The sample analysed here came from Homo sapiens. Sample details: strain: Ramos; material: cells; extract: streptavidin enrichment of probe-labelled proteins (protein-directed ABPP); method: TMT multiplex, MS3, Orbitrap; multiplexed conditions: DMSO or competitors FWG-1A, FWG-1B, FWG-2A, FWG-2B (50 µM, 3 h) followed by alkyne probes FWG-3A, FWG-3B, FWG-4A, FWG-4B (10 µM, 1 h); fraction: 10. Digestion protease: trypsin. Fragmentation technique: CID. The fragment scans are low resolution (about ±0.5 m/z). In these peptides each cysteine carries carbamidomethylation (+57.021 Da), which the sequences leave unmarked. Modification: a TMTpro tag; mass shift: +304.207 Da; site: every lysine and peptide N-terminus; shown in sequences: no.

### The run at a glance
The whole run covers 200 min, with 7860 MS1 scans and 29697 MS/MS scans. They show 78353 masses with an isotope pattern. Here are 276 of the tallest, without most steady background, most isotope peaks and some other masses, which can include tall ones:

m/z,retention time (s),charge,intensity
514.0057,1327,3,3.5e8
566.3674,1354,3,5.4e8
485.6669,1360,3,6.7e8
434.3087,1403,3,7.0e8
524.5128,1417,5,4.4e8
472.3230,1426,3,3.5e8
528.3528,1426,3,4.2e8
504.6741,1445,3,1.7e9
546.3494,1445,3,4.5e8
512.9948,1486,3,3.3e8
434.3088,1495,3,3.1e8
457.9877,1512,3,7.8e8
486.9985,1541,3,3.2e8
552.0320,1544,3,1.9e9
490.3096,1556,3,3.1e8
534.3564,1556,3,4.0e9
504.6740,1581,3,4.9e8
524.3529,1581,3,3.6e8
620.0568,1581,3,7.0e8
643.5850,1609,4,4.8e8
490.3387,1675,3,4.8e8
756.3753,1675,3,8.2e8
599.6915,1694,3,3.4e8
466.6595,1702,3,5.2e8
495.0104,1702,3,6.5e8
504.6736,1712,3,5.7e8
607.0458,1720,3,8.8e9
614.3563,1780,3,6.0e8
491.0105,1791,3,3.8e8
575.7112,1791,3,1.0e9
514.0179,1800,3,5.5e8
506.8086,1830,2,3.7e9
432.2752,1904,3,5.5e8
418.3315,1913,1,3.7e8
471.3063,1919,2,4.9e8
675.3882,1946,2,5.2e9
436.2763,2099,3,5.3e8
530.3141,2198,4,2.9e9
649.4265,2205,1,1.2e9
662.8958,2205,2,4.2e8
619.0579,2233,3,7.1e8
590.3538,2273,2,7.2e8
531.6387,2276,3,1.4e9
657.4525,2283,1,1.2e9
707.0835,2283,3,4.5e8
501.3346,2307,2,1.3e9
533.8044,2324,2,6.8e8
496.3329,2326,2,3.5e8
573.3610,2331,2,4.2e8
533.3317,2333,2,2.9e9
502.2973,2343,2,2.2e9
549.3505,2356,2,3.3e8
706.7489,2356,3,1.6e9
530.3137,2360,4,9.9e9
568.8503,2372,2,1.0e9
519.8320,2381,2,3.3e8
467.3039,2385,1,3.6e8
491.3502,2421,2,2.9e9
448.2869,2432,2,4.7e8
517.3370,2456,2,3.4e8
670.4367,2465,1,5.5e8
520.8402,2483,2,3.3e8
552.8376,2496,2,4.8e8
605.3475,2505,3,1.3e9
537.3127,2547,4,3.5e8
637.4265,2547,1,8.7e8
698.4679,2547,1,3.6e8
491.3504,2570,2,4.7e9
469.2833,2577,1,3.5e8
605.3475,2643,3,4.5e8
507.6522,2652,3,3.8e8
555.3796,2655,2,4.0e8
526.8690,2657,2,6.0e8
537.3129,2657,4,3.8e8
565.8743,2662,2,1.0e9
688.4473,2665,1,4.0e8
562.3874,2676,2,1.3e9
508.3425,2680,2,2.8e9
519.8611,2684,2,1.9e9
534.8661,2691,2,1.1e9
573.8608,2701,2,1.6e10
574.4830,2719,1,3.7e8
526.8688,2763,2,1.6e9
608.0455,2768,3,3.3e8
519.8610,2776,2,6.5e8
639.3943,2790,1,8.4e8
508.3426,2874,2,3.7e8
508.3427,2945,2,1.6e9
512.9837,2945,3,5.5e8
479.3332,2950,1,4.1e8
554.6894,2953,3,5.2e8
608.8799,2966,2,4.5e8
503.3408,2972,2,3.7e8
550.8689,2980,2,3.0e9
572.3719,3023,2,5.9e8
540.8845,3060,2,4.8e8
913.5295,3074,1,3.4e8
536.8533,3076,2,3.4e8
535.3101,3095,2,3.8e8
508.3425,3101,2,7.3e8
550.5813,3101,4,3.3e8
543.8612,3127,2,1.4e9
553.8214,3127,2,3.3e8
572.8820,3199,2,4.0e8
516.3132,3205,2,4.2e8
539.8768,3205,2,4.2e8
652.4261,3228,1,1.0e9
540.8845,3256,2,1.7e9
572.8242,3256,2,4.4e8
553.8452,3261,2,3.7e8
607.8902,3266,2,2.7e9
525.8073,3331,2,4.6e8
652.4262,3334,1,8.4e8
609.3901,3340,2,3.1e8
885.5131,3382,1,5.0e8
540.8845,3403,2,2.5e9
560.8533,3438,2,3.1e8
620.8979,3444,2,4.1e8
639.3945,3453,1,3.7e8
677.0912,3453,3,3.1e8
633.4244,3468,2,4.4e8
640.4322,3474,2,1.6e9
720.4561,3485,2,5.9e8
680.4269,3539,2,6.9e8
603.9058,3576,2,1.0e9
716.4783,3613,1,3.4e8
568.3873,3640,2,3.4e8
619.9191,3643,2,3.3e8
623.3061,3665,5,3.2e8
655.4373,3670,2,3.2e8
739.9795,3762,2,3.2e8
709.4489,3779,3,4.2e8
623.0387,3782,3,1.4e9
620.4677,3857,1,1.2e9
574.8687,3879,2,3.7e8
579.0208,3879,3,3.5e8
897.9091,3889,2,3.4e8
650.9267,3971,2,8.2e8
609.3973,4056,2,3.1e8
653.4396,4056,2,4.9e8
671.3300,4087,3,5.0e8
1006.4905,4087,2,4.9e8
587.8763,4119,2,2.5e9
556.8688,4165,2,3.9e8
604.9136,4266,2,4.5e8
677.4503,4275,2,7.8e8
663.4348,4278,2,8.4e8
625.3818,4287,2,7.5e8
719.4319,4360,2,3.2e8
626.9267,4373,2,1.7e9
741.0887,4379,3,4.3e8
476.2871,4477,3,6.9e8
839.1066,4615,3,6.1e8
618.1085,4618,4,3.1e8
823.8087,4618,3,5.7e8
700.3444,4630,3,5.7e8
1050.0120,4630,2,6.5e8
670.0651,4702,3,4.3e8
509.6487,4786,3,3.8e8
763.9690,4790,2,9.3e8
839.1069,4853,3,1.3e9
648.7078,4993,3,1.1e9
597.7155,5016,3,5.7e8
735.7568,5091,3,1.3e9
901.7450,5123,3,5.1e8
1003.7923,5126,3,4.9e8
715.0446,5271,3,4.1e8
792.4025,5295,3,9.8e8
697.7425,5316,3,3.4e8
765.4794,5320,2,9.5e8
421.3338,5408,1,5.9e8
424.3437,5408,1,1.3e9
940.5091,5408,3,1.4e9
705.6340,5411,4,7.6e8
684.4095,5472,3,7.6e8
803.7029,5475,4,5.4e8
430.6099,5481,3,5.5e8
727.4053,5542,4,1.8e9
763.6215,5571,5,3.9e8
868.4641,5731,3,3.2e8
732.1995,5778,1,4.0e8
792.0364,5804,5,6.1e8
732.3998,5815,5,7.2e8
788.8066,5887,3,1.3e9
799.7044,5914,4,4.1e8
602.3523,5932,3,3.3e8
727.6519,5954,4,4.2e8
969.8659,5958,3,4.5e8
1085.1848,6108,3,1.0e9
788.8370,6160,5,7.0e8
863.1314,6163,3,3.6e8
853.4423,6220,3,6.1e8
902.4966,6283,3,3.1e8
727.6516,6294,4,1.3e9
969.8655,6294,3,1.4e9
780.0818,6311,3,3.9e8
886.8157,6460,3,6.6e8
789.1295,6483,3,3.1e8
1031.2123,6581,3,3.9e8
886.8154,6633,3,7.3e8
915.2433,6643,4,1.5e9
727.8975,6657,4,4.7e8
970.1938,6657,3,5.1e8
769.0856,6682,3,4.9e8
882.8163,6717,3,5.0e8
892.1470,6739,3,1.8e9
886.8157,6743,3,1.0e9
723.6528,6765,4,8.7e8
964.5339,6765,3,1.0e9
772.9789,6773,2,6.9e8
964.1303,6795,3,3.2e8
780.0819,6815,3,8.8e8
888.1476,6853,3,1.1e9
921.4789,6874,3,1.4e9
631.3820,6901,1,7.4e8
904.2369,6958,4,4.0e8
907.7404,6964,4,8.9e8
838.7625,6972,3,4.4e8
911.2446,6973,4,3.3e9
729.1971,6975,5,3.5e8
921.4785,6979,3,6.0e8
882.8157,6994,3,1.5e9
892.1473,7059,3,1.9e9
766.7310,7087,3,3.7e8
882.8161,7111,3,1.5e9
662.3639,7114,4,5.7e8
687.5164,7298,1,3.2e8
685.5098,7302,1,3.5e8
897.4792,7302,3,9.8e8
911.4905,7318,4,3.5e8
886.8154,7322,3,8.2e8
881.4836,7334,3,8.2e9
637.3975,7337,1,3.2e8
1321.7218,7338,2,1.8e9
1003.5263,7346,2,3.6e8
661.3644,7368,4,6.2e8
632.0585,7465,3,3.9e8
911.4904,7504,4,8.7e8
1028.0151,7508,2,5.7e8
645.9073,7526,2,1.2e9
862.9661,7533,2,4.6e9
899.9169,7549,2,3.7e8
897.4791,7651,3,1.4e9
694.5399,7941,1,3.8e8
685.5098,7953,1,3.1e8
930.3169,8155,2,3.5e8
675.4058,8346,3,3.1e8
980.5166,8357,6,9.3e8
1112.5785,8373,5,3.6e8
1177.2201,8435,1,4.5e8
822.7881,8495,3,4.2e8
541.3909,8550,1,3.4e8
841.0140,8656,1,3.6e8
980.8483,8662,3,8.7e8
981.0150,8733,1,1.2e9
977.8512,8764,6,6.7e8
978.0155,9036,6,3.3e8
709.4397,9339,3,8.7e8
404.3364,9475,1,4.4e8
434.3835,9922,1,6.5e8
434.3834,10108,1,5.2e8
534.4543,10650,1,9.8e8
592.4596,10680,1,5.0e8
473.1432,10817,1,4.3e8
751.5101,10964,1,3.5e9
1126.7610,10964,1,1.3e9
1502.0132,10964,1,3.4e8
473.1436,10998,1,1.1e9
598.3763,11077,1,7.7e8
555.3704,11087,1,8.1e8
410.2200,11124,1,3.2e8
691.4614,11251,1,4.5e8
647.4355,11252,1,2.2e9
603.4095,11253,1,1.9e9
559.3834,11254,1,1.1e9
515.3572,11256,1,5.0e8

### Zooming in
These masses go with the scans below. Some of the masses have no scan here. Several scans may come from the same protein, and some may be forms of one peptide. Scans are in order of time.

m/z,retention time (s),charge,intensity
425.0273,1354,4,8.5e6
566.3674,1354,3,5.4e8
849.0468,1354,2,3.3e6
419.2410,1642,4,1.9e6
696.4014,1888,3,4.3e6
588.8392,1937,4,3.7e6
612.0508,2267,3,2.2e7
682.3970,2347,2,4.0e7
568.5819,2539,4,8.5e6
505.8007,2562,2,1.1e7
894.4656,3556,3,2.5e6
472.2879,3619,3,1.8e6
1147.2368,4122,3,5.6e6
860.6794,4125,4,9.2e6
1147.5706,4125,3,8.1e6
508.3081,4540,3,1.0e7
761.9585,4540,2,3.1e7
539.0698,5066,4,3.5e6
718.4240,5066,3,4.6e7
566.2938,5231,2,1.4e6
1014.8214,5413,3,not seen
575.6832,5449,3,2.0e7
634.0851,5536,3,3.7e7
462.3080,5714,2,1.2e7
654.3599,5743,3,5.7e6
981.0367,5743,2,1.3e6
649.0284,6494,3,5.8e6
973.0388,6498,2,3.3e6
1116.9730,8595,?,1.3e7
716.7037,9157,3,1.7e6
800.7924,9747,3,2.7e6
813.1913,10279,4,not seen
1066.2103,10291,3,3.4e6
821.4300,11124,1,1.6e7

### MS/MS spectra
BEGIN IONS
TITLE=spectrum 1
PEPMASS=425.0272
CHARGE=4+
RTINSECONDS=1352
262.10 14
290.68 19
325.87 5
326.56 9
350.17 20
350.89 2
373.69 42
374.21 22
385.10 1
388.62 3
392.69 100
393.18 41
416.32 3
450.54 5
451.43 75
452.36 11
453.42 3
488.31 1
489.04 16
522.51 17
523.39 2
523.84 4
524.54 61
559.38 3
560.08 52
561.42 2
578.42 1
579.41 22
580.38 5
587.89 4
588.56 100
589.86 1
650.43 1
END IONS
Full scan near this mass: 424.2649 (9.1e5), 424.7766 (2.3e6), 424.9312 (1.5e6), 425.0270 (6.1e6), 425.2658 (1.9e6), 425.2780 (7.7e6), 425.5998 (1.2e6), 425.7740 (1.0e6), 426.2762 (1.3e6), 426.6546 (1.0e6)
Top hit: KPAAAAGAK
Conf.: 99%
Other contenders: n/a
Fragment annotation:
- 262.10: y2(2+)
- 325.87: y4(2+)
- 451.43: y1
- 452.36: y1 13C
- 489.04: b4(2+)
- 522.51: y2
- 523.39: y2 13C
- 524.54: b5(2+)
- 560.08: b6(2+)
- 579.41: y3
- 580.38: y3 13C
- 588.56: b7(2+)

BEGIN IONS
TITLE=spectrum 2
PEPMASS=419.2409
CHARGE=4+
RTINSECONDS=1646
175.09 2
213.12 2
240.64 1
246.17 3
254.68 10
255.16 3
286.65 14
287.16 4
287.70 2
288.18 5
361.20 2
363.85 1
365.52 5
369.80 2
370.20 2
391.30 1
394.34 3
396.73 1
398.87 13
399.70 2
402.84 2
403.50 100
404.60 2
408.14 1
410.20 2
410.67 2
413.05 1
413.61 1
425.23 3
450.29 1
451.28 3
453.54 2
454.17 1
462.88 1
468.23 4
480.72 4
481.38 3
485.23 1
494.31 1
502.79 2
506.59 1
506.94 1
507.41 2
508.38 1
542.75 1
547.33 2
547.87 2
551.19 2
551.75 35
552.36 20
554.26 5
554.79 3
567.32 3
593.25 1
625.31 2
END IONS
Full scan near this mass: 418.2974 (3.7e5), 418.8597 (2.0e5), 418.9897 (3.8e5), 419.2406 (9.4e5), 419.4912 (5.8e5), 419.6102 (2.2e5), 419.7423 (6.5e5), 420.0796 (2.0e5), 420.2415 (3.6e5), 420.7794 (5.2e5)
Top hit: RVNILSDM[Oxidation]HLR
Conf.: 98%
Other contenders: n/a
Fragment annotation:
- 286.65: y4(2+)
- 288.18: y2
- 425.23: y3
- 551.75: b7(2+)
- 554.26: y4-H2O

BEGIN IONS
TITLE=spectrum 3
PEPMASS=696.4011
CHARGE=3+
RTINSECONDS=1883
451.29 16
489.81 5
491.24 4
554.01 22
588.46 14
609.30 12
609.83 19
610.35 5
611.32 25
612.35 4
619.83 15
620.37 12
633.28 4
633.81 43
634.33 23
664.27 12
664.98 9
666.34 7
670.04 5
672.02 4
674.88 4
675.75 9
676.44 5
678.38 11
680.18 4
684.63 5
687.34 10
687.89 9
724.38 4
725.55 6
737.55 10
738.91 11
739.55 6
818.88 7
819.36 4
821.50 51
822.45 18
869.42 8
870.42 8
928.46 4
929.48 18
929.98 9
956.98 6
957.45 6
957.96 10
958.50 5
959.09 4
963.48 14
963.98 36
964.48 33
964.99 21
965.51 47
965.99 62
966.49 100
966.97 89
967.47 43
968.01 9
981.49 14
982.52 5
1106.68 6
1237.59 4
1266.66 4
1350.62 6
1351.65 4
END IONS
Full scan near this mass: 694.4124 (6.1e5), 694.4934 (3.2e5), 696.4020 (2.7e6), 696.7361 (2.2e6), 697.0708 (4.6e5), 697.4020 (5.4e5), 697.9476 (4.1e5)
Top hit: KGPSQCPLCK
Conf.: 99%
Other contenders: n/a
Fragment annotation:
- 451.29: y1
- 489.81: b4(2+)
- 491.24: y5(2+)
- 554.01: b5(2+)
- 611.32: y2
- 612.35: y2 13C
- 633.81: b6(2+)
- 675.75: y9(2+)
- 724.38: y3
- 737.55: b1
- 738.91: b8(2+)
- 818.88: b9(2+)
- 821.50: y4
- 822.45: y4 13C
- 981.49: y5
- 982.52: y5 13C
- 1106.68: b5
- 1266.66: b6
- 1350.62: y9
- 1351.65: y9 13C

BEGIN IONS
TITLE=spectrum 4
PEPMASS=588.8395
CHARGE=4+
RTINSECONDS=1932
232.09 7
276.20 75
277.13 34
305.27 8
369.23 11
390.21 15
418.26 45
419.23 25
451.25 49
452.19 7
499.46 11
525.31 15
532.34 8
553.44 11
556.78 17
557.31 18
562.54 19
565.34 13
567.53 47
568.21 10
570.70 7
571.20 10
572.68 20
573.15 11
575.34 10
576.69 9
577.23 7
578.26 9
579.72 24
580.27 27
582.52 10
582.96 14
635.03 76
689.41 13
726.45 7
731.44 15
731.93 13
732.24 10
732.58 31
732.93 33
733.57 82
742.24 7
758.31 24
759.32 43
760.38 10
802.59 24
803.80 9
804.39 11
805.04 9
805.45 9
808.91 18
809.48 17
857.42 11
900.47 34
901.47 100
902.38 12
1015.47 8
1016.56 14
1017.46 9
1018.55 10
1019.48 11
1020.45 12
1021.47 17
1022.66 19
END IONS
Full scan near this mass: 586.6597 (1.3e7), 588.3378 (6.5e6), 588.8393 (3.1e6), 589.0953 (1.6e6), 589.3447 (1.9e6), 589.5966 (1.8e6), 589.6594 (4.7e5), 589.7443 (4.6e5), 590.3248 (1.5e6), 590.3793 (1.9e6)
Top hit: unknown

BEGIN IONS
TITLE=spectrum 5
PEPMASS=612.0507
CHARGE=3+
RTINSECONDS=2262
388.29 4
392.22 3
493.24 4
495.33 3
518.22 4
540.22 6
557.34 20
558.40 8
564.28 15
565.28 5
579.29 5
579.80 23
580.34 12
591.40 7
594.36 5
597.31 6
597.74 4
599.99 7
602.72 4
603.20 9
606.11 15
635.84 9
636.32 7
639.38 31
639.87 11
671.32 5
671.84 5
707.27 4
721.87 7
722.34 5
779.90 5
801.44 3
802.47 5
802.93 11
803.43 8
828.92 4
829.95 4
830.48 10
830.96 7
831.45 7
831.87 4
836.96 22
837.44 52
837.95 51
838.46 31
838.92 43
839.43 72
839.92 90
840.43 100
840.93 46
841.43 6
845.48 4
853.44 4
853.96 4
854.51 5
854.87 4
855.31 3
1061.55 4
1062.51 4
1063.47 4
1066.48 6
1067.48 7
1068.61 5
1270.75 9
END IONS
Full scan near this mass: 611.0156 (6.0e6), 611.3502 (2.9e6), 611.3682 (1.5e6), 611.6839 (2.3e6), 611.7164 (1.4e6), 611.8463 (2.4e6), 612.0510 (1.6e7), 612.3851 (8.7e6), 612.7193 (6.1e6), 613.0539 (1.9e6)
Top hit: STAPIAKPLATR
Conf.: 90%
Other contenders: n/a
Fragment annotation:
- 392.22: b1
- 493.24: b2
- 495.33: y6(2+)
- 557.34: y5
- 558.40: y5 13C
- 564.28: b3
- 565.28: b3 13C
- 606.11: prec-H2O(3+)
- 635.84: y9(2+)
- 639.38: b7(2+)
- 721.87: y11(2+)
- 830.48: b11(2+)
- 845.48: b6
- 1270.75: y9

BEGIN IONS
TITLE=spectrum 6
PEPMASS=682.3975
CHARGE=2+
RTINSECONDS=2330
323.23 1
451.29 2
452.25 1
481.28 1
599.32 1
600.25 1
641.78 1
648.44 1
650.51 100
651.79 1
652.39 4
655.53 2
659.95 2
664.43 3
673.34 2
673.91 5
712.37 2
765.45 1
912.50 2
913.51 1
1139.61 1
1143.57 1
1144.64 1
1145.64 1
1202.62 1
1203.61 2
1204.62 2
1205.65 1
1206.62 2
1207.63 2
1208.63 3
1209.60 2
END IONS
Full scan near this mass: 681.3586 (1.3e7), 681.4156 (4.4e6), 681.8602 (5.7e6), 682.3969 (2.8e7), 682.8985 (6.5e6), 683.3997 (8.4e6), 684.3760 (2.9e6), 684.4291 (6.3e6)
Top hit: M[Oxidation]FSGGLK
Conf.: 15%
Other contenders: LM[Oxidation]AYGGK (10%); anything else (75%)
The fragments do not clearly separate these candidates.
Fragment annotation (top candidate):
- 673.34: prec-H2O(2+)

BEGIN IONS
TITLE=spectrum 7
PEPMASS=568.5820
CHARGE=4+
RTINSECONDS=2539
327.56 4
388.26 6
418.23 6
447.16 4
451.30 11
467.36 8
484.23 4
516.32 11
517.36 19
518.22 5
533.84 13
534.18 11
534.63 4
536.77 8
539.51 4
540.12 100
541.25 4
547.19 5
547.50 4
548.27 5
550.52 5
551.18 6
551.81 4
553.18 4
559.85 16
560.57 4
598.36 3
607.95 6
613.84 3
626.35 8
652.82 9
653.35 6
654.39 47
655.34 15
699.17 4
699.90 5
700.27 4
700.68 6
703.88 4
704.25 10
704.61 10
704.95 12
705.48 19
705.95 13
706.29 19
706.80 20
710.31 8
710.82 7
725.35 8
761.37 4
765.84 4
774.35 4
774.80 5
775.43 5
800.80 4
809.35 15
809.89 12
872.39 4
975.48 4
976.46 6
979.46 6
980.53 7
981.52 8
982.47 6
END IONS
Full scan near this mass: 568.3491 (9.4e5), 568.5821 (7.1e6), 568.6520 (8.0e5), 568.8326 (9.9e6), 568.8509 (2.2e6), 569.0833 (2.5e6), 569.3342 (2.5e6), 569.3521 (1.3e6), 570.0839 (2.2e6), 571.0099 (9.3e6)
Top hit: LVHPTDKFCNK
Conf.: 99%
Other contenders: n/a
Fragment annotation:
- 418.23: b1
- 451.30: y1
- 516.32: b8(3+)
- 517.36: b2
- 518.22: b2 13C
- 540.12: y8(3+)
- 652.82: y5(2+)
- 654.39: b3
- 655.34: b3 13C
- 725.35: y3
- 809.35: y8(2+)
- 872.39: y4

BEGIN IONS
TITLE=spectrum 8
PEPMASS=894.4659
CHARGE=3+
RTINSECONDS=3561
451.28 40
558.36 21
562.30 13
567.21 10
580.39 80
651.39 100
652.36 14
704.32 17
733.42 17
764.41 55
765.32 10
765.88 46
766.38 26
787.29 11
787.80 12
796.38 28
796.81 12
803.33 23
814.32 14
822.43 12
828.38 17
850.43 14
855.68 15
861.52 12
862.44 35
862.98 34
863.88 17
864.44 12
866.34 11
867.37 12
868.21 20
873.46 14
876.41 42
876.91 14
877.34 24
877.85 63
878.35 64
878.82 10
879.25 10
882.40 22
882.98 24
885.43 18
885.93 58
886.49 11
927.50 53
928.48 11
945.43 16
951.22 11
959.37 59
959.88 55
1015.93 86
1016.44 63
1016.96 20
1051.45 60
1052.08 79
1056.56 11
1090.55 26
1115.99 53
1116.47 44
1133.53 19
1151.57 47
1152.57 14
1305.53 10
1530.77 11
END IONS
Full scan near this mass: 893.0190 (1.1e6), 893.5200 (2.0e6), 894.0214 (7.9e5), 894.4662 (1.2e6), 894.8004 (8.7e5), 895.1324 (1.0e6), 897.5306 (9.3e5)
Top hit: HYVVCSTPQSQYYLAEK
Conf.: 99%
Other contenders: n/a
Fragment annotation:
- 451.28: y1
- 562.30: y2-H2O
- 580.39: y2
- 651.39: y3
- 652.36: y3 13C
- 704.32: b3
- 764.41: y4
- 765.32: y4 13C
- 765.88: y10(2+)
- 796.38: b11(2+)
- 803.33: b4
- 878.35: b12(2+)
- 927.50: y5
- 928.48: y5 13C
- 945.43: b5-H2O
- 959.37: b13(2+)
- 1015.93: b14(2+)
- 1051.45: b15(2+)
- 1090.55: y6
- 1115.99: b16(2+)
- 1133.53: b7-H2O
- 1151.57: b7
- 1152.57: b7 13C
- 1305.53: y8
- 1530.77: y10

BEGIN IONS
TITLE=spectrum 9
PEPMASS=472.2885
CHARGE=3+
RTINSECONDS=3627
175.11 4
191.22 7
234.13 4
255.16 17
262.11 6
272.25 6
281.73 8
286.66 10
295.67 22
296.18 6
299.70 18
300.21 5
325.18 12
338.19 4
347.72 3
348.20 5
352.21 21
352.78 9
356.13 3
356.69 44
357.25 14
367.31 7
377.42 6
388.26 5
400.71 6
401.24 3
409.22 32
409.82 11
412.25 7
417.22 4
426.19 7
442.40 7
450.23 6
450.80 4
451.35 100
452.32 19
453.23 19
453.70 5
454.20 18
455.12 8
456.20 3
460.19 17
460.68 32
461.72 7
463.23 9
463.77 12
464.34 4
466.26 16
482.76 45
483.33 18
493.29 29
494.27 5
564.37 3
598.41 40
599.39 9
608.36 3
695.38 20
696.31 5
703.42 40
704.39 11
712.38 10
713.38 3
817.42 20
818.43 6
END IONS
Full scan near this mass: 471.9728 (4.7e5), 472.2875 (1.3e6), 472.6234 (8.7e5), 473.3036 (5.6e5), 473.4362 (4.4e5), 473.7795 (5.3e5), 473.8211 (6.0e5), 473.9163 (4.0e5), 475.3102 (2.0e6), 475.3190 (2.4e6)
Top hit: TSPLNFK
Conf.: 95%
Other contenders: n/a
Fragment annotation:
- 299.70: y2(2+)
- 352.21: b4(2+)
- 356.69: y3(2+)
- 409.22: b5(2+)
- 451.35: y1
- 452.32: y1 13C
- 466.26: prec-H2O(3+)
- 482.76: b6(2+)
- 493.29: b2
- 494.27: b2 13C
- 598.41: y2
- 599.39: y2 13C
- 695.38: y3-NH3
- 696.31: y3-NH3 13C
- 703.42: b4
- 704.39: b4 13C
- 712.38: y3
- 713.38: y3 13C
- 817.42: b5
- 818.43: b5 13C

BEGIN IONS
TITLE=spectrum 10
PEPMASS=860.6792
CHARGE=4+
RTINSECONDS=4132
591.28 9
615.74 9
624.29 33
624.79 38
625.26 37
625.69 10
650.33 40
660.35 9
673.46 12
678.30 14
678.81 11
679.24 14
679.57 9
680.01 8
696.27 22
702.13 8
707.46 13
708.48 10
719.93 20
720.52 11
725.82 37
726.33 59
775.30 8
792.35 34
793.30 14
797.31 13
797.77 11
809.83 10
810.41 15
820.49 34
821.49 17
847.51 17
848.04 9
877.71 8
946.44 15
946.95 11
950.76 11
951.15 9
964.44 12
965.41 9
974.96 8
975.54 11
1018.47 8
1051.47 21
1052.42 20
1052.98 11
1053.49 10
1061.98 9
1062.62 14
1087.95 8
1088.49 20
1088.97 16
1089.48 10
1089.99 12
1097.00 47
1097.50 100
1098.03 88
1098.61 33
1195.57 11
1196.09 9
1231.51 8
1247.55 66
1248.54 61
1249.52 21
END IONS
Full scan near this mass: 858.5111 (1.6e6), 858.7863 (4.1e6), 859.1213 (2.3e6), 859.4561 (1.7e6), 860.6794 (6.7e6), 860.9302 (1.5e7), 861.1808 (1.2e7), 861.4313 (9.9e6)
Top hit: FVGVIPQYHSSVNSAGSSAPVSTANSTEDAR
Conf.: 99%
Other contenders: n/a
Fragment annotation:
- 591.28: y5
- 624.29: y12(2+)
- 673.46: b9(2+)
- 678.30: y6
- 707.46: b4
- 792.35: y7
- 793.30: y7 13C
- 820.49: b5
- 821.49: b5 13C
- 946.44: y9-H2O or b15(2+)
- 964.44: y9
- 974.96: b16(2+)
- 1051.47: y10
- 1097.50: b19(2+)
- 1247.55: y12
- 1248.54: y12 13C

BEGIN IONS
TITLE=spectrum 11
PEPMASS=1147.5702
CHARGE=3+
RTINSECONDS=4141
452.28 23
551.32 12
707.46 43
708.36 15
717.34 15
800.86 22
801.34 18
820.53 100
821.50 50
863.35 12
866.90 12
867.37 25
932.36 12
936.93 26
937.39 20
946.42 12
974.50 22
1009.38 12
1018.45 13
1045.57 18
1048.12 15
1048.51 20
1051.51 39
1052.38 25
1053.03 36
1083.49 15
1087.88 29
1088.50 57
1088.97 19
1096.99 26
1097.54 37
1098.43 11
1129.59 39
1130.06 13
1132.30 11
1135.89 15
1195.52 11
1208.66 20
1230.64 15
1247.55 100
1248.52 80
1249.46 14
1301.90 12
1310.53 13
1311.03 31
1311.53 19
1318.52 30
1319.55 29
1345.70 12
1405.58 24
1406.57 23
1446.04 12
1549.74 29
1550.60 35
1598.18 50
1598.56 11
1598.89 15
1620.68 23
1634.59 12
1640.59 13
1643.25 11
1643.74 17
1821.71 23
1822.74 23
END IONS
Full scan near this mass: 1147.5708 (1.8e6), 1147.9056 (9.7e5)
Top hit: FVGVIPQYHSSVNSAGSSAPVSTANSTEDAR via the M+1 peak
Conf.: 55%
Other contenders: FVGVIPQYHSSVN[Deamidated]SAGSSAPVSTANSTEDAR (40%)
Either deamidation, or the instrument picked a heavier isotope.
Fragment annotation (top candidate):
- 452.28: b1
- 551.32: b2
- 707.46: b4
- 708.36: b4 13C
- 820.53: b5
- 821.50: b5 13C
- 863.35: y8
- 866.90: b13(2+)
- 946.42: y9-H2O or b15(2+)
- 974.50: b16(2+)
- 1018.45: b17(2+)
- 1045.57: b7
- 1048.12: y22(2+)
- 1051.51: y10
- 1052.38: y10 13C
- 1053.03: b18-H2O(2+) or b18-NH3(2+)
- 1097.54: b19(2+)
- 1195.52: b21(2+)
- 1208.66: b8
- 1247.55: y12
- 1248.52: y12 13C
- 1311.03: y26(2+)
- 1318.52: y13
- 1319.55: y13 13C
- 1345.70: b9
- 1405.58: y14
- 1406.57: y14 13C
- 1549.74: y16
- 1550.60: y16 13C
- 1598.18: b29(2+)
- 1620.68: y17
- 1821.71: y19
- 1822.74: y19 13C

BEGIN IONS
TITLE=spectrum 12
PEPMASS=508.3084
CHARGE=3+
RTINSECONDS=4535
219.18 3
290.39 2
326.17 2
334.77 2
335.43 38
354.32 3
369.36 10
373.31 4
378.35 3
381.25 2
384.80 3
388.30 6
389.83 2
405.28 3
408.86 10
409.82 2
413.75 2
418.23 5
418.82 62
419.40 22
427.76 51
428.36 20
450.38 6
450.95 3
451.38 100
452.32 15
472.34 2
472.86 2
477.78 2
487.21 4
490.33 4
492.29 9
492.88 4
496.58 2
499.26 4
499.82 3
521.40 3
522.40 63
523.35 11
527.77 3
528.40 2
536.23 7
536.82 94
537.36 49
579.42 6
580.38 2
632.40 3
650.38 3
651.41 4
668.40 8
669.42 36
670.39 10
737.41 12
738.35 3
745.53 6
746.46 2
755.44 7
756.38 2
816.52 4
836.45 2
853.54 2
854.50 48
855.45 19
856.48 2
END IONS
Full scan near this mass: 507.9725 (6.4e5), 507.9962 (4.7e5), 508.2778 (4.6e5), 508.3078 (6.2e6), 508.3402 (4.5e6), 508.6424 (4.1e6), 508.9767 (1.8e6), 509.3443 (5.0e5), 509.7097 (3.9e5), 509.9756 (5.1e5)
Top hit: YTVSVFAK
Conf.: 99%
Other contenders: n/a
Fragment annotation:
- 335.43: y3(2+)
- 369.36: b4-H2O(2+)
- 378.35: b4(2+)
- 384.80: y4(2+)
- 418.82: b5-H2O(2+)
- 427.76: b5(2+)
- 428.36: y5(2+)
- 451.38: y1
- 452.32: y1 13C
- 492.29: b6-H2O(2+)
- 522.40: y2
- 523.35: y2 13C
- 536.82: b7(2+)
- 650.38: b3-H2O
- 668.40: b3
- 669.42: y3
- 670.39: y3 13C
- 737.41: b4-H2O
- 738.35: b4-H2O 13C
- 755.44: b4
- 756.38: b4 13C
- 854.50: b5

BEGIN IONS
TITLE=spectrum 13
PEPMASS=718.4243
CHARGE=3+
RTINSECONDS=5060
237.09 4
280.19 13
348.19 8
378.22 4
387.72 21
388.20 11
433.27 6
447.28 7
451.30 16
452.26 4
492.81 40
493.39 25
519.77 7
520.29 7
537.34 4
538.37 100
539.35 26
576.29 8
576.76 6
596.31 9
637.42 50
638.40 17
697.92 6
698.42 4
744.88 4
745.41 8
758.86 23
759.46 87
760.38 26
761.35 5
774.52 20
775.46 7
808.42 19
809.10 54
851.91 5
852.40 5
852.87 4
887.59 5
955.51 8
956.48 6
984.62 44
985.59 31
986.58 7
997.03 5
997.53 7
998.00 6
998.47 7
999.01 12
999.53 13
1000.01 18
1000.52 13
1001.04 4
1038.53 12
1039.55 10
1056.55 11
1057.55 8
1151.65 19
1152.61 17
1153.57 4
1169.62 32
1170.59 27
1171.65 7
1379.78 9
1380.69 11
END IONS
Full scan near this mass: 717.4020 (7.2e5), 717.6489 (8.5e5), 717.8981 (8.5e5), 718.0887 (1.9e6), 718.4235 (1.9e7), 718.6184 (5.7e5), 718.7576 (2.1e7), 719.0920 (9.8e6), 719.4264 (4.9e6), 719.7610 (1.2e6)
Top hit: QYYPVTIPLHVSK
Conf.: 99%
Other contenders: n/a
Fragment annotation:
- 387.72: y4(2+)
- 451.30: y1
- 452.26: y1 13C
- 492.81: y6(2+)
- 519.77: b6-H2O(2+)
- 538.37: y2
- 539.35: y2 13C
- 576.29: b7-H2O(2+)
- 596.31: b2
- 637.42: y3
- 638.40: y3 13C
- 697.92: y10(2+)
- 758.86: b10(2+)
- 774.52: y4
- 775.46: y4 13C
- 808.42: b11(2+)
- 887.59: y5
- 955.51: b5
- 956.48: b5 13C
- 984.62: y6
- 985.59: y6 13C
- 1038.53: b6-H2O
- 1056.55: b6
- 1057.55: b6 13C
- 1151.65: b7-H2O
- 1152.61: b7-H2O 13C
- 1169.62: b7
- 1170.59: b7 13C
- 1379.78: b9

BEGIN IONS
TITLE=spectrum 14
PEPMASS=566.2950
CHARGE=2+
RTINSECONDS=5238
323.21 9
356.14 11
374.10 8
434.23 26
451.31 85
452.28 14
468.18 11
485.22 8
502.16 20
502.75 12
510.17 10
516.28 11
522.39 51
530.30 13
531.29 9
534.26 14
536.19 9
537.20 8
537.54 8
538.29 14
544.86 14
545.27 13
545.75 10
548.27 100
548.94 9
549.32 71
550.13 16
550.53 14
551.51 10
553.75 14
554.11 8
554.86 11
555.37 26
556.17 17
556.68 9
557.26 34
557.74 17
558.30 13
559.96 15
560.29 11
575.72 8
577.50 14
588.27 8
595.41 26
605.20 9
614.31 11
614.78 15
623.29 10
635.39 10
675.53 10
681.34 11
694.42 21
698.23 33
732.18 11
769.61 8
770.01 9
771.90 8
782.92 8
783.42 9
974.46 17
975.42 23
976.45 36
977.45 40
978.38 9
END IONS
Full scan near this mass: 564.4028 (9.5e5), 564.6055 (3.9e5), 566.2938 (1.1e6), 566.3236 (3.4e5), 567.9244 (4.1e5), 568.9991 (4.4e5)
Top hit: no reliable match

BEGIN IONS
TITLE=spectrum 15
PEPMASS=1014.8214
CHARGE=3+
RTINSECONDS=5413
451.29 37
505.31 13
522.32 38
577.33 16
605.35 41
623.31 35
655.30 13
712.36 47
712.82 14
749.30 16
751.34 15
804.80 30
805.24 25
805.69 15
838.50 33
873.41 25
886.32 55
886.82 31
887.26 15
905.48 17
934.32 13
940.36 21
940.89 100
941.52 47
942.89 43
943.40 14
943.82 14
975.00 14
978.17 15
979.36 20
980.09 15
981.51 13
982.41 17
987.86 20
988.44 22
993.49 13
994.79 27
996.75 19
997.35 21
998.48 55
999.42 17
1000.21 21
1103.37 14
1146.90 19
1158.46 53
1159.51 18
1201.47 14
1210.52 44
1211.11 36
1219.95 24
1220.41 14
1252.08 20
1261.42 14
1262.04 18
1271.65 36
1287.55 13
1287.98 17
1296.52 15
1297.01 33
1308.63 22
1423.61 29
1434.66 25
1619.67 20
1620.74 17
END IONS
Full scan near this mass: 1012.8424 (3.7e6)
Top hit: YHPCFWIDGQYLCCSQTAK
Conf.: 99%
Other contenders: n/a
Fragment annotation:
- 451.29: y1
- 505.31: y2-NH3 or b5(2+)
- 522.32: y2
- 577.33: a2
- 605.35: b2
- 623.31: y3
- 655.30: b7(2+)
- 712.36: b8(2+)
- 751.34: y4
- 804.80: b10(2+)
- 838.50: y5
- 886.32: b11(2+)
- 942.89: b12(2+)
- 998.48: y6
- 999.42: y6 13C
- 1103.37: b14(2+)
- 1146.90: b15(2+)
- 1158.46: y7
- 1159.51: y7 13C
- 1201.47: b16-H2O(2+)
- 1210.52: b16(2+)
- 1219.95: y17(2+)
- 1252.08: b17-H2O(2+)
- 1261.42: b17(2+)
- 1271.65: y8
- 1297.01: b18(2+)
- 1308.63: b7
- 1423.61: b8
- 1434.66: y9
- 1619.67: y11
- 1620.74: y11 13C

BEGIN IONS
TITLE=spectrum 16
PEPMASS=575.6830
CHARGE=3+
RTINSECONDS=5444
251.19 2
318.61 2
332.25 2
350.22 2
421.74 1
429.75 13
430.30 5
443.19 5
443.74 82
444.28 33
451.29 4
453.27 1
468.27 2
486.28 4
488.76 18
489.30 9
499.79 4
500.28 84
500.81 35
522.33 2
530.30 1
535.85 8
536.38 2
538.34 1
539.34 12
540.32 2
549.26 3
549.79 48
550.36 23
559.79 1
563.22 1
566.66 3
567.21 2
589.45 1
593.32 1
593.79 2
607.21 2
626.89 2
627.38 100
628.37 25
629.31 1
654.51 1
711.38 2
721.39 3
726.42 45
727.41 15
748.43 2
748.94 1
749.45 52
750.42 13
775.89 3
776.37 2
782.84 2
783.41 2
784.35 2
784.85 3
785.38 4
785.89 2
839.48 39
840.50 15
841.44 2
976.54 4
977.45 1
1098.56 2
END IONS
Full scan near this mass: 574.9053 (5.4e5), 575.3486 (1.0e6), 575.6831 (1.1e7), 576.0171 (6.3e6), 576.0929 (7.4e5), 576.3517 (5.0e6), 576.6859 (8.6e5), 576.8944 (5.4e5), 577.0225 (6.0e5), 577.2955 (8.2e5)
Top hit: YAPLHLVPLIER
Conf.: 99%
Other contenders: n/a
Fragment annotation:
- 443.74: b5(2+)
- 488.76: y8(2+)
- 500.28: b6(2+)
- 539.34: b2
- 540.32: b2 13C
- 549.79: b7(2+)
- 627.38: y5
- 628.37: y5 13C
- 721.39: a4
- 726.42: y6
- 727.41: y6 13C
- 749.45: b4
- 750.42: b4 13C
- 775.89: b11(2+)
- 839.48: y7
- 840.50: y7 13C
- 976.54: y8
- 977.45: y8 13C

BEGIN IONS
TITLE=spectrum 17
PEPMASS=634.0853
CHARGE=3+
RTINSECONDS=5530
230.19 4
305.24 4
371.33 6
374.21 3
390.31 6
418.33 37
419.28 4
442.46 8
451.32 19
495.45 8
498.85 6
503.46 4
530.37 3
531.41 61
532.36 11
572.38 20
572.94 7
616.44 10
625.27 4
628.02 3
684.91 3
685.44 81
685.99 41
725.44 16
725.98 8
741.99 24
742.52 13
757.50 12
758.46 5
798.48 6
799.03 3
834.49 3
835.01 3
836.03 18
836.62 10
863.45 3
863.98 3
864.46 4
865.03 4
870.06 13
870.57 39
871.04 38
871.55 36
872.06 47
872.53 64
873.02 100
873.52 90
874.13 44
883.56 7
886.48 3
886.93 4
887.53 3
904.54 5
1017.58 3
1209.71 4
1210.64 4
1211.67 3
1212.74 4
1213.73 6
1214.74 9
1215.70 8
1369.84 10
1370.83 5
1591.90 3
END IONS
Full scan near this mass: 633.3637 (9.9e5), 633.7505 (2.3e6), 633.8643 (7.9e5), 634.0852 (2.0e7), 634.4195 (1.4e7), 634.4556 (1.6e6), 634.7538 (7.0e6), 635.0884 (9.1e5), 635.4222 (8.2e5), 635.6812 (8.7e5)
Top hit: LIPEFIKK
Conf.: 99%
Other contenders: n/a
Fragment annotation:
- 390.31: a1
- 418.33: b1
- 419.28: b1 13C
- 442.46: y2(2+)
- 451.32: y1
- 495.45: y7(3+)
- 498.85: y3(2+)
- 503.46: a2
- 531.41: b2
- 532.36: b2 13C
- 572.38: y4(2+)
- 685.44: y6(2+)
- 725.44: b7(2+)
- 741.99: y7(2+)
- 757.50: b4
- 758.46: b4 13C
- 883.56: y2
- 886.48: b5-H2O
- 904.54: b5
- 1017.58: b6
- 1369.84: y6
- 1370.83: y6 13C

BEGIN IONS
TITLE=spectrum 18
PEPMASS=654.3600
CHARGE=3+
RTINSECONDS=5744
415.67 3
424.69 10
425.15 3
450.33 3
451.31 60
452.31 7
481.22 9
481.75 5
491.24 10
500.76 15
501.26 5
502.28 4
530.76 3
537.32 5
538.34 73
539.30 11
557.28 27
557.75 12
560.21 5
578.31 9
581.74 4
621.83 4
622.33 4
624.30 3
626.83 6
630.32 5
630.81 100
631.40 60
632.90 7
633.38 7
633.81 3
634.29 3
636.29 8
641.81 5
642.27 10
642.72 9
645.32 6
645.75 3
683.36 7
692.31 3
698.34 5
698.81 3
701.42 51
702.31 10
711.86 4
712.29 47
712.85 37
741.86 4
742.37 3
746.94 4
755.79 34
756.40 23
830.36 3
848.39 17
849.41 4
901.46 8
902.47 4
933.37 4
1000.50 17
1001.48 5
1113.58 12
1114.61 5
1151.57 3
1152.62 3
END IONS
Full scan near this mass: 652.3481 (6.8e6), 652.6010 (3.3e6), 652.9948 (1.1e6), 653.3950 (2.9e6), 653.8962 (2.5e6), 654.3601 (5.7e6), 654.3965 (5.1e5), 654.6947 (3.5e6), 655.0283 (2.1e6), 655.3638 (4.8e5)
Top hit: WSPPEVLM[Oxidation]YSK
Conf.: 99%
Other contenders: n/a
Fragment annotation:
- 424.69: y4(2+)
- 451.31: y1
- 452.31: y1 13C
- 481.22: y5(2+)
- 491.24: b1
- 500.76: b6(2+)
- 530.76: y6(2+)
- 538.34: y2
- 539.30: y2 13C
- 557.28: b7(2+)
- 578.31: b2
- 630.81: b8(2+)
- 701.42: y3
- 702.31: y3 13C
- 712.29: b9(2+)
- 755.79: b10(2+)
- 848.39: y4
- 849.41: y4 13C
- 901.46: b5
- 902.47: b5 13C
- 1000.50: b6
- 1001.48: b6 13C
- 1113.58: b7
- 1114.61: b7 13C

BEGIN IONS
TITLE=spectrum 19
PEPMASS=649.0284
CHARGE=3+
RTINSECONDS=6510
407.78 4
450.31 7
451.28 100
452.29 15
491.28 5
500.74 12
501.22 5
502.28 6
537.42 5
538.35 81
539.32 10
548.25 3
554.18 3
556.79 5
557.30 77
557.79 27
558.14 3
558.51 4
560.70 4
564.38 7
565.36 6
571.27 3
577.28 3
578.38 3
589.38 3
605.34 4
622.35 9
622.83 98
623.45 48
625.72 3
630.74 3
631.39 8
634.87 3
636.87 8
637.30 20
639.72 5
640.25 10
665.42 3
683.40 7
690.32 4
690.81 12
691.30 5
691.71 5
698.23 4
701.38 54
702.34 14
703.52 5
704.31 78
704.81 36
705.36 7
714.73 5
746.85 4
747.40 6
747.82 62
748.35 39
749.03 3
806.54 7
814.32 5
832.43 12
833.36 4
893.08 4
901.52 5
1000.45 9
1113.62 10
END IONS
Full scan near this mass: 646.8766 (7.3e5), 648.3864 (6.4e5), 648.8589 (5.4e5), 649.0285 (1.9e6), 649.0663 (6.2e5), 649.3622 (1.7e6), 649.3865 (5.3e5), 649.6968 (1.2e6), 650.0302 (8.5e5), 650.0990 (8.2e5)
Relative to scan 18, the neutral mass is about 15.99 Da lighter. The peaks in common include scan 18's b5, b6, b6(2+), b7, b7(2+), y1, y2 and y3. Moved by the same mass, divided by the ion's charge: scan 18's b8(2+) to 622.83, b9(2+) to 704.31, b10(2+) to 747.82, y4 to 832.43.
Top hit: WSPPEVLMYSK
Conf.: 99%
Other contenders: n/a
Fragment annotation:
- 451.28: y1
- 452.29: y1 13C
- 491.28: b1
- 500.74: b6(2+)
- 538.35: y2
- 539.32: y2 13C
- 557.30: b7(2+)
- 622.83: b8(2+)
- 683.40: y3-H2O
- 701.38: y3
- 702.34: y3 13C
- 704.31: b9(2+)
- 747.82: b10(2+)
- 832.43: y4
- 833.36: y4 13C
- 901.52: b5
- 1000.45: b6
- 1113.62: b7

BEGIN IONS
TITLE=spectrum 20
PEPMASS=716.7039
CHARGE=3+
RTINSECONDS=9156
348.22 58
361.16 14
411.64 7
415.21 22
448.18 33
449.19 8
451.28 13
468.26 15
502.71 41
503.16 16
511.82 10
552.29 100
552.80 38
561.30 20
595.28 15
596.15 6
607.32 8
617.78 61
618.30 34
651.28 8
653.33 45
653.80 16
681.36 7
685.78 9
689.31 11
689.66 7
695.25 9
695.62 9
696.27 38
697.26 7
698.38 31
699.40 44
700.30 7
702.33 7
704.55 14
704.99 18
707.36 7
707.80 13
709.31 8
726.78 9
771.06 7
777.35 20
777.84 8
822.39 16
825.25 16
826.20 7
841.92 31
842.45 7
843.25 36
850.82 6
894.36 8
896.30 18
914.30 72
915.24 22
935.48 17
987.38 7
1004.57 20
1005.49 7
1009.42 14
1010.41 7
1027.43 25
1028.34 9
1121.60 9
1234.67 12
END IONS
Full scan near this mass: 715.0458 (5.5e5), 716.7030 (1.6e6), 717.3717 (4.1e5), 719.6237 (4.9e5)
Top hit: FAADIISVLAM[Oxidation]TM[Oxidation]SGER
Conf.: 99%
Other contenders: n/a
Fragment annotation:
- 361.16: y3
- 411.64: b5(2+)
- 448.18: y4
- 449.19: y4 13C
- 468.26: b6(2+)
- 552.29: b8-H2O(2+)
- 561.30: b8(2+)
- 595.28: y5
- 596.15: y5 13C
- 607.32: y11(2+)
- 617.78: b9(2+)
- 653.33: b10(2+)
- 681.36: a4
- 696.27: y6
- 697.26: y6 13C
- 709.31: b4
- 726.78: b11(2+)
- 777.35: b12(2+)
- 822.39: b5
- 825.25: y7-H2O
- 841.92: b13-H2O(2+)
- 843.25: y7
- 850.82: b13(2+)
- 894.36: b14(2+)
- 896.30: y8-H2O
- 914.30: y8
- 915.24: y8 13C
- 935.48: b6
- 987.38: b16(2+)
- 1004.57: b7-H2O
- 1005.49: b7-H2O 13C
- 1009.42: y9-H2O
- 1027.43: y9
- 1028.34: y9 13C
- 1121.60: b8
- 1234.67: b9

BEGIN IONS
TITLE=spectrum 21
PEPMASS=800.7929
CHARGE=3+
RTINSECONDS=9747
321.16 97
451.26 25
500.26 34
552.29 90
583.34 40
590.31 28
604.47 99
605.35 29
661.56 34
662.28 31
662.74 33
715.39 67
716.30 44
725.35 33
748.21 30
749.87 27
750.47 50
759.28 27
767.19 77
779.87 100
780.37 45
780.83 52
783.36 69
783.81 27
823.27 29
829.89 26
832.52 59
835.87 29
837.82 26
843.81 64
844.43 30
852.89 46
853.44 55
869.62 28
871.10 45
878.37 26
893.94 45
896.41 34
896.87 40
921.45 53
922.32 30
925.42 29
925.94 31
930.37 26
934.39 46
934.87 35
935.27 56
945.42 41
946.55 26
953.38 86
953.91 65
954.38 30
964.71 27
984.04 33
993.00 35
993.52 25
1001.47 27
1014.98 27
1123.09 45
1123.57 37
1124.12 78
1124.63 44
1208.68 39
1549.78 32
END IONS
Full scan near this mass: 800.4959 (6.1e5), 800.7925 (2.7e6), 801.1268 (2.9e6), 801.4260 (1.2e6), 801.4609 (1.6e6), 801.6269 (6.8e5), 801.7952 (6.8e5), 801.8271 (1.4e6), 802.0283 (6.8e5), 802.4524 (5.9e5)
Top hit: LTAIELFDILDHYTK
Conf.: 90%
Other contenders: n/a
Fragment annotation:
- 451.26: y1
- 552.29: y2
- 590.31: b3
- 604.47: b8(2+) or y12(3+)
- 715.39: y3
- 832.52: b5
- 843.81: b12(2+)
- 925.42: b13(2+)
- 945.42: b6
- 946.55: b6 13C

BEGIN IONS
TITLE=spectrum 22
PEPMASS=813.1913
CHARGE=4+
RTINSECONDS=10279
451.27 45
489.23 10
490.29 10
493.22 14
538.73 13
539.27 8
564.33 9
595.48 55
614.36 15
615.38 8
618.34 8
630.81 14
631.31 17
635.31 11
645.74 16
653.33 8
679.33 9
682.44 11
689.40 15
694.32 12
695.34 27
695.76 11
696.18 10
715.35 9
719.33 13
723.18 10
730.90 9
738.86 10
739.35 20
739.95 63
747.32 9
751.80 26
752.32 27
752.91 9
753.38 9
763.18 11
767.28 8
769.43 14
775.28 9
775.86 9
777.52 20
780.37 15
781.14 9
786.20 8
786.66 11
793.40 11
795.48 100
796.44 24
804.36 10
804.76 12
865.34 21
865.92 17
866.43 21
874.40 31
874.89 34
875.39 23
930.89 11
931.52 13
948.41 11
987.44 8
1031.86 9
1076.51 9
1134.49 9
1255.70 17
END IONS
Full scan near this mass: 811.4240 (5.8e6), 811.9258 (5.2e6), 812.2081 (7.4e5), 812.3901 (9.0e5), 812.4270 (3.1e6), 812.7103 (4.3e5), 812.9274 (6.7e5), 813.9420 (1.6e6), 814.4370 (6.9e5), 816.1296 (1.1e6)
Top hit: EALAQCVLAEIPQQVVGYFNTYK
Conf.: 90%
Other contenders: n/a
Fragment annotation:
- 451.27: y1
- 595.48: b8(2+)
- 614.36: y2
- 618.34: b3
- 689.40: b4
- 715.35: y3
- 751.80: b11(2+)
- 874.89: y12(2+)
- 1076.51: b7

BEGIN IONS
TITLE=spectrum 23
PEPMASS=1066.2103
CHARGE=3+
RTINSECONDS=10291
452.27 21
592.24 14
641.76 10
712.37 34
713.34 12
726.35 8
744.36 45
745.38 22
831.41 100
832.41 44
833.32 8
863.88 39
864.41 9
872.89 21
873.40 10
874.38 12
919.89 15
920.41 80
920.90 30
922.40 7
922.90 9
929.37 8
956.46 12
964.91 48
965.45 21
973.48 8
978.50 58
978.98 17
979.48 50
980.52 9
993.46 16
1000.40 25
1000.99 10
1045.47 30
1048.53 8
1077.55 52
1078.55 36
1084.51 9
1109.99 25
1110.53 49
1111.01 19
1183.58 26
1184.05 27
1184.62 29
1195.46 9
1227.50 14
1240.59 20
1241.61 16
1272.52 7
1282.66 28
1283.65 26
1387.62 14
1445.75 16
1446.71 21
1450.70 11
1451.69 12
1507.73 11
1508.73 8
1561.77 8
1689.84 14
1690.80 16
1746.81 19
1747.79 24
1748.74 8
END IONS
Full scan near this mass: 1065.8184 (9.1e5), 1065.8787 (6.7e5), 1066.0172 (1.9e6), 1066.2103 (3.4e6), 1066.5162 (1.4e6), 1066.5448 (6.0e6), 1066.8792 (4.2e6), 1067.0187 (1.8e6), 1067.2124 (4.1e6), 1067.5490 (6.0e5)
Top hit: FPYPFQVVYDEGPLYVFSPTEELR
Conf.: 99%
Other contenders: n/a
Fragment annotation:
- 452.27: b1
- 712.37: b3
- 713.34: b3 13C
- 726.35: y6-H2O or y12(2+)
- 744.36: y6
- 745.38: y6 13C
- 831.41: y7
- 832.41: y7 13C
- 874.38: b12(2+)
- 922.90: b13(2+)
- 956.46: b5
- 978.50: y8
- 978.98: b14(2+)
- 1077.55: y9
- 1078.55: y9 13C
- 1084.51: b6
- 1110.53: b16(2+)
- 1183.58: b7
- 1184.05: b17(2+)
- 1227.50: b18(2+)
- 1240.59: y10
- 1241.61: y10 13C
- 1282.66: b8
- 1283.65: b8 13C
- 1445.75: b9
- 1450.70: y12
- 1451.69: y12 13C
- 1507.73: y13
- 1508.73: y13 13C
- 1689.84: b11
- 1690.80: b11 13C
- 1746.81: b12
- 1747.79: b12 13C

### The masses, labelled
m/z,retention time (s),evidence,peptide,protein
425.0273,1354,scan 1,KPAAAAGAK,H1-4
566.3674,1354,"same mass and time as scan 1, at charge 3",KPAAAAGAK,H1-4
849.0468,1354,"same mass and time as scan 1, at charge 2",KPAAAAGAK,H1-4
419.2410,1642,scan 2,RVNILSDM[Oxidation]HLR,FXR1
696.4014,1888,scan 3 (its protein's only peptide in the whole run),KGPSQCPLCK,BRCA1 (rests on one peptide)
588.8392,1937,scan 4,not assigned,-
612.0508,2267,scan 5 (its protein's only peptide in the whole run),STAPIAKPLATR,SUZ12 (rests on one peptide)
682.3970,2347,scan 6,M[Oxidation]FSGGLK (only a guess),-
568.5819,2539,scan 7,LVHPTDKFCNK,CYFIP2
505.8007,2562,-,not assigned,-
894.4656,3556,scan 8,HYVVCSTPQSQYYLAEK,BTK
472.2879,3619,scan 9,TSPLNFK,BTK
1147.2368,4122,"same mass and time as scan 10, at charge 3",FVGVIPQYHSSVNSAGSSAPVSTANSTEDAR,RFTN1
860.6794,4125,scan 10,FVGVIPQYHSSVNSAGSSAPVSTANSTEDAR,RFTN1
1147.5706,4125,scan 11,FVGVIPQYHSSVNSAGSSAPVSTANSTEDAR via the M+1 peak (uncertain),RFTN1
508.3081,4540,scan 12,YTVSVFAK,BTK
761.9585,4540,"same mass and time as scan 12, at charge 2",YTVSVFAK,BTK
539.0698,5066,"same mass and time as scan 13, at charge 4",QYYPVTIPLHVSK,RFTN1
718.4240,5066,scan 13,QYYPVTIPLHVSK,RFTN1
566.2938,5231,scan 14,not assigned,-
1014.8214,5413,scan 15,YHPCFWIDGQYLCCSQTAK,BTK
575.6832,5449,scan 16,YAPLHLVPLIER,CYFIP2 (or a close relative)
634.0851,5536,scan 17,LIPEFIKK,RFTN1
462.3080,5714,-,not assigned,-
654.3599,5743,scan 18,WSPPEVLM[Oxidation]YSK,BTK
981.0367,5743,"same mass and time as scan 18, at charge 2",WSPPEVLM[Oxidation]YSK,BTK
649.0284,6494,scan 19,WSPPEVLMYSK,BTK
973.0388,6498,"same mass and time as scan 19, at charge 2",WSPPEVLMYSK,BTK
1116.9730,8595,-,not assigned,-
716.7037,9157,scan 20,FAADIISVLAM[Oxidation]TM[Oxidation]SGER,PSMD2
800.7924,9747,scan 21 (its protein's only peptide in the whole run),LTAIELFDILDHYTK,UGT8 (rests on one peptide)
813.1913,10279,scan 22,EALAQCVLAEIPQQVVGYFNTYK,CPNE3
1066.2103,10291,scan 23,FPYPFQVVYDEGPLYVFSPTEELR,BTK
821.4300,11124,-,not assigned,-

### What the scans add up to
- Scans 7 and 16: 2 peptides of Cytoplasmic FMR1-interacting protein 2 (CYFIP2, Q96F07). These scans cover residues 415-425 and 1078-1089 of its 1278 residues. 1 of the peptides could also come from a close relative.
- Scans 8, 9, 12, 15, 18, 19 and 23: 6 peptides of Tyrosine-protein kinase BTK (BTK, Q06187). These scans cover residues 20-26, 98-121, 142-160, 315-322, 333-349 and 563-573 of its 659 residues.
- Scans 10, 11, 13 and 17: 3 peptides of Raftlin (RFTN1, Q14699). These scans cover residues 140-147, 158-188 and 294-306 of its 578 residues.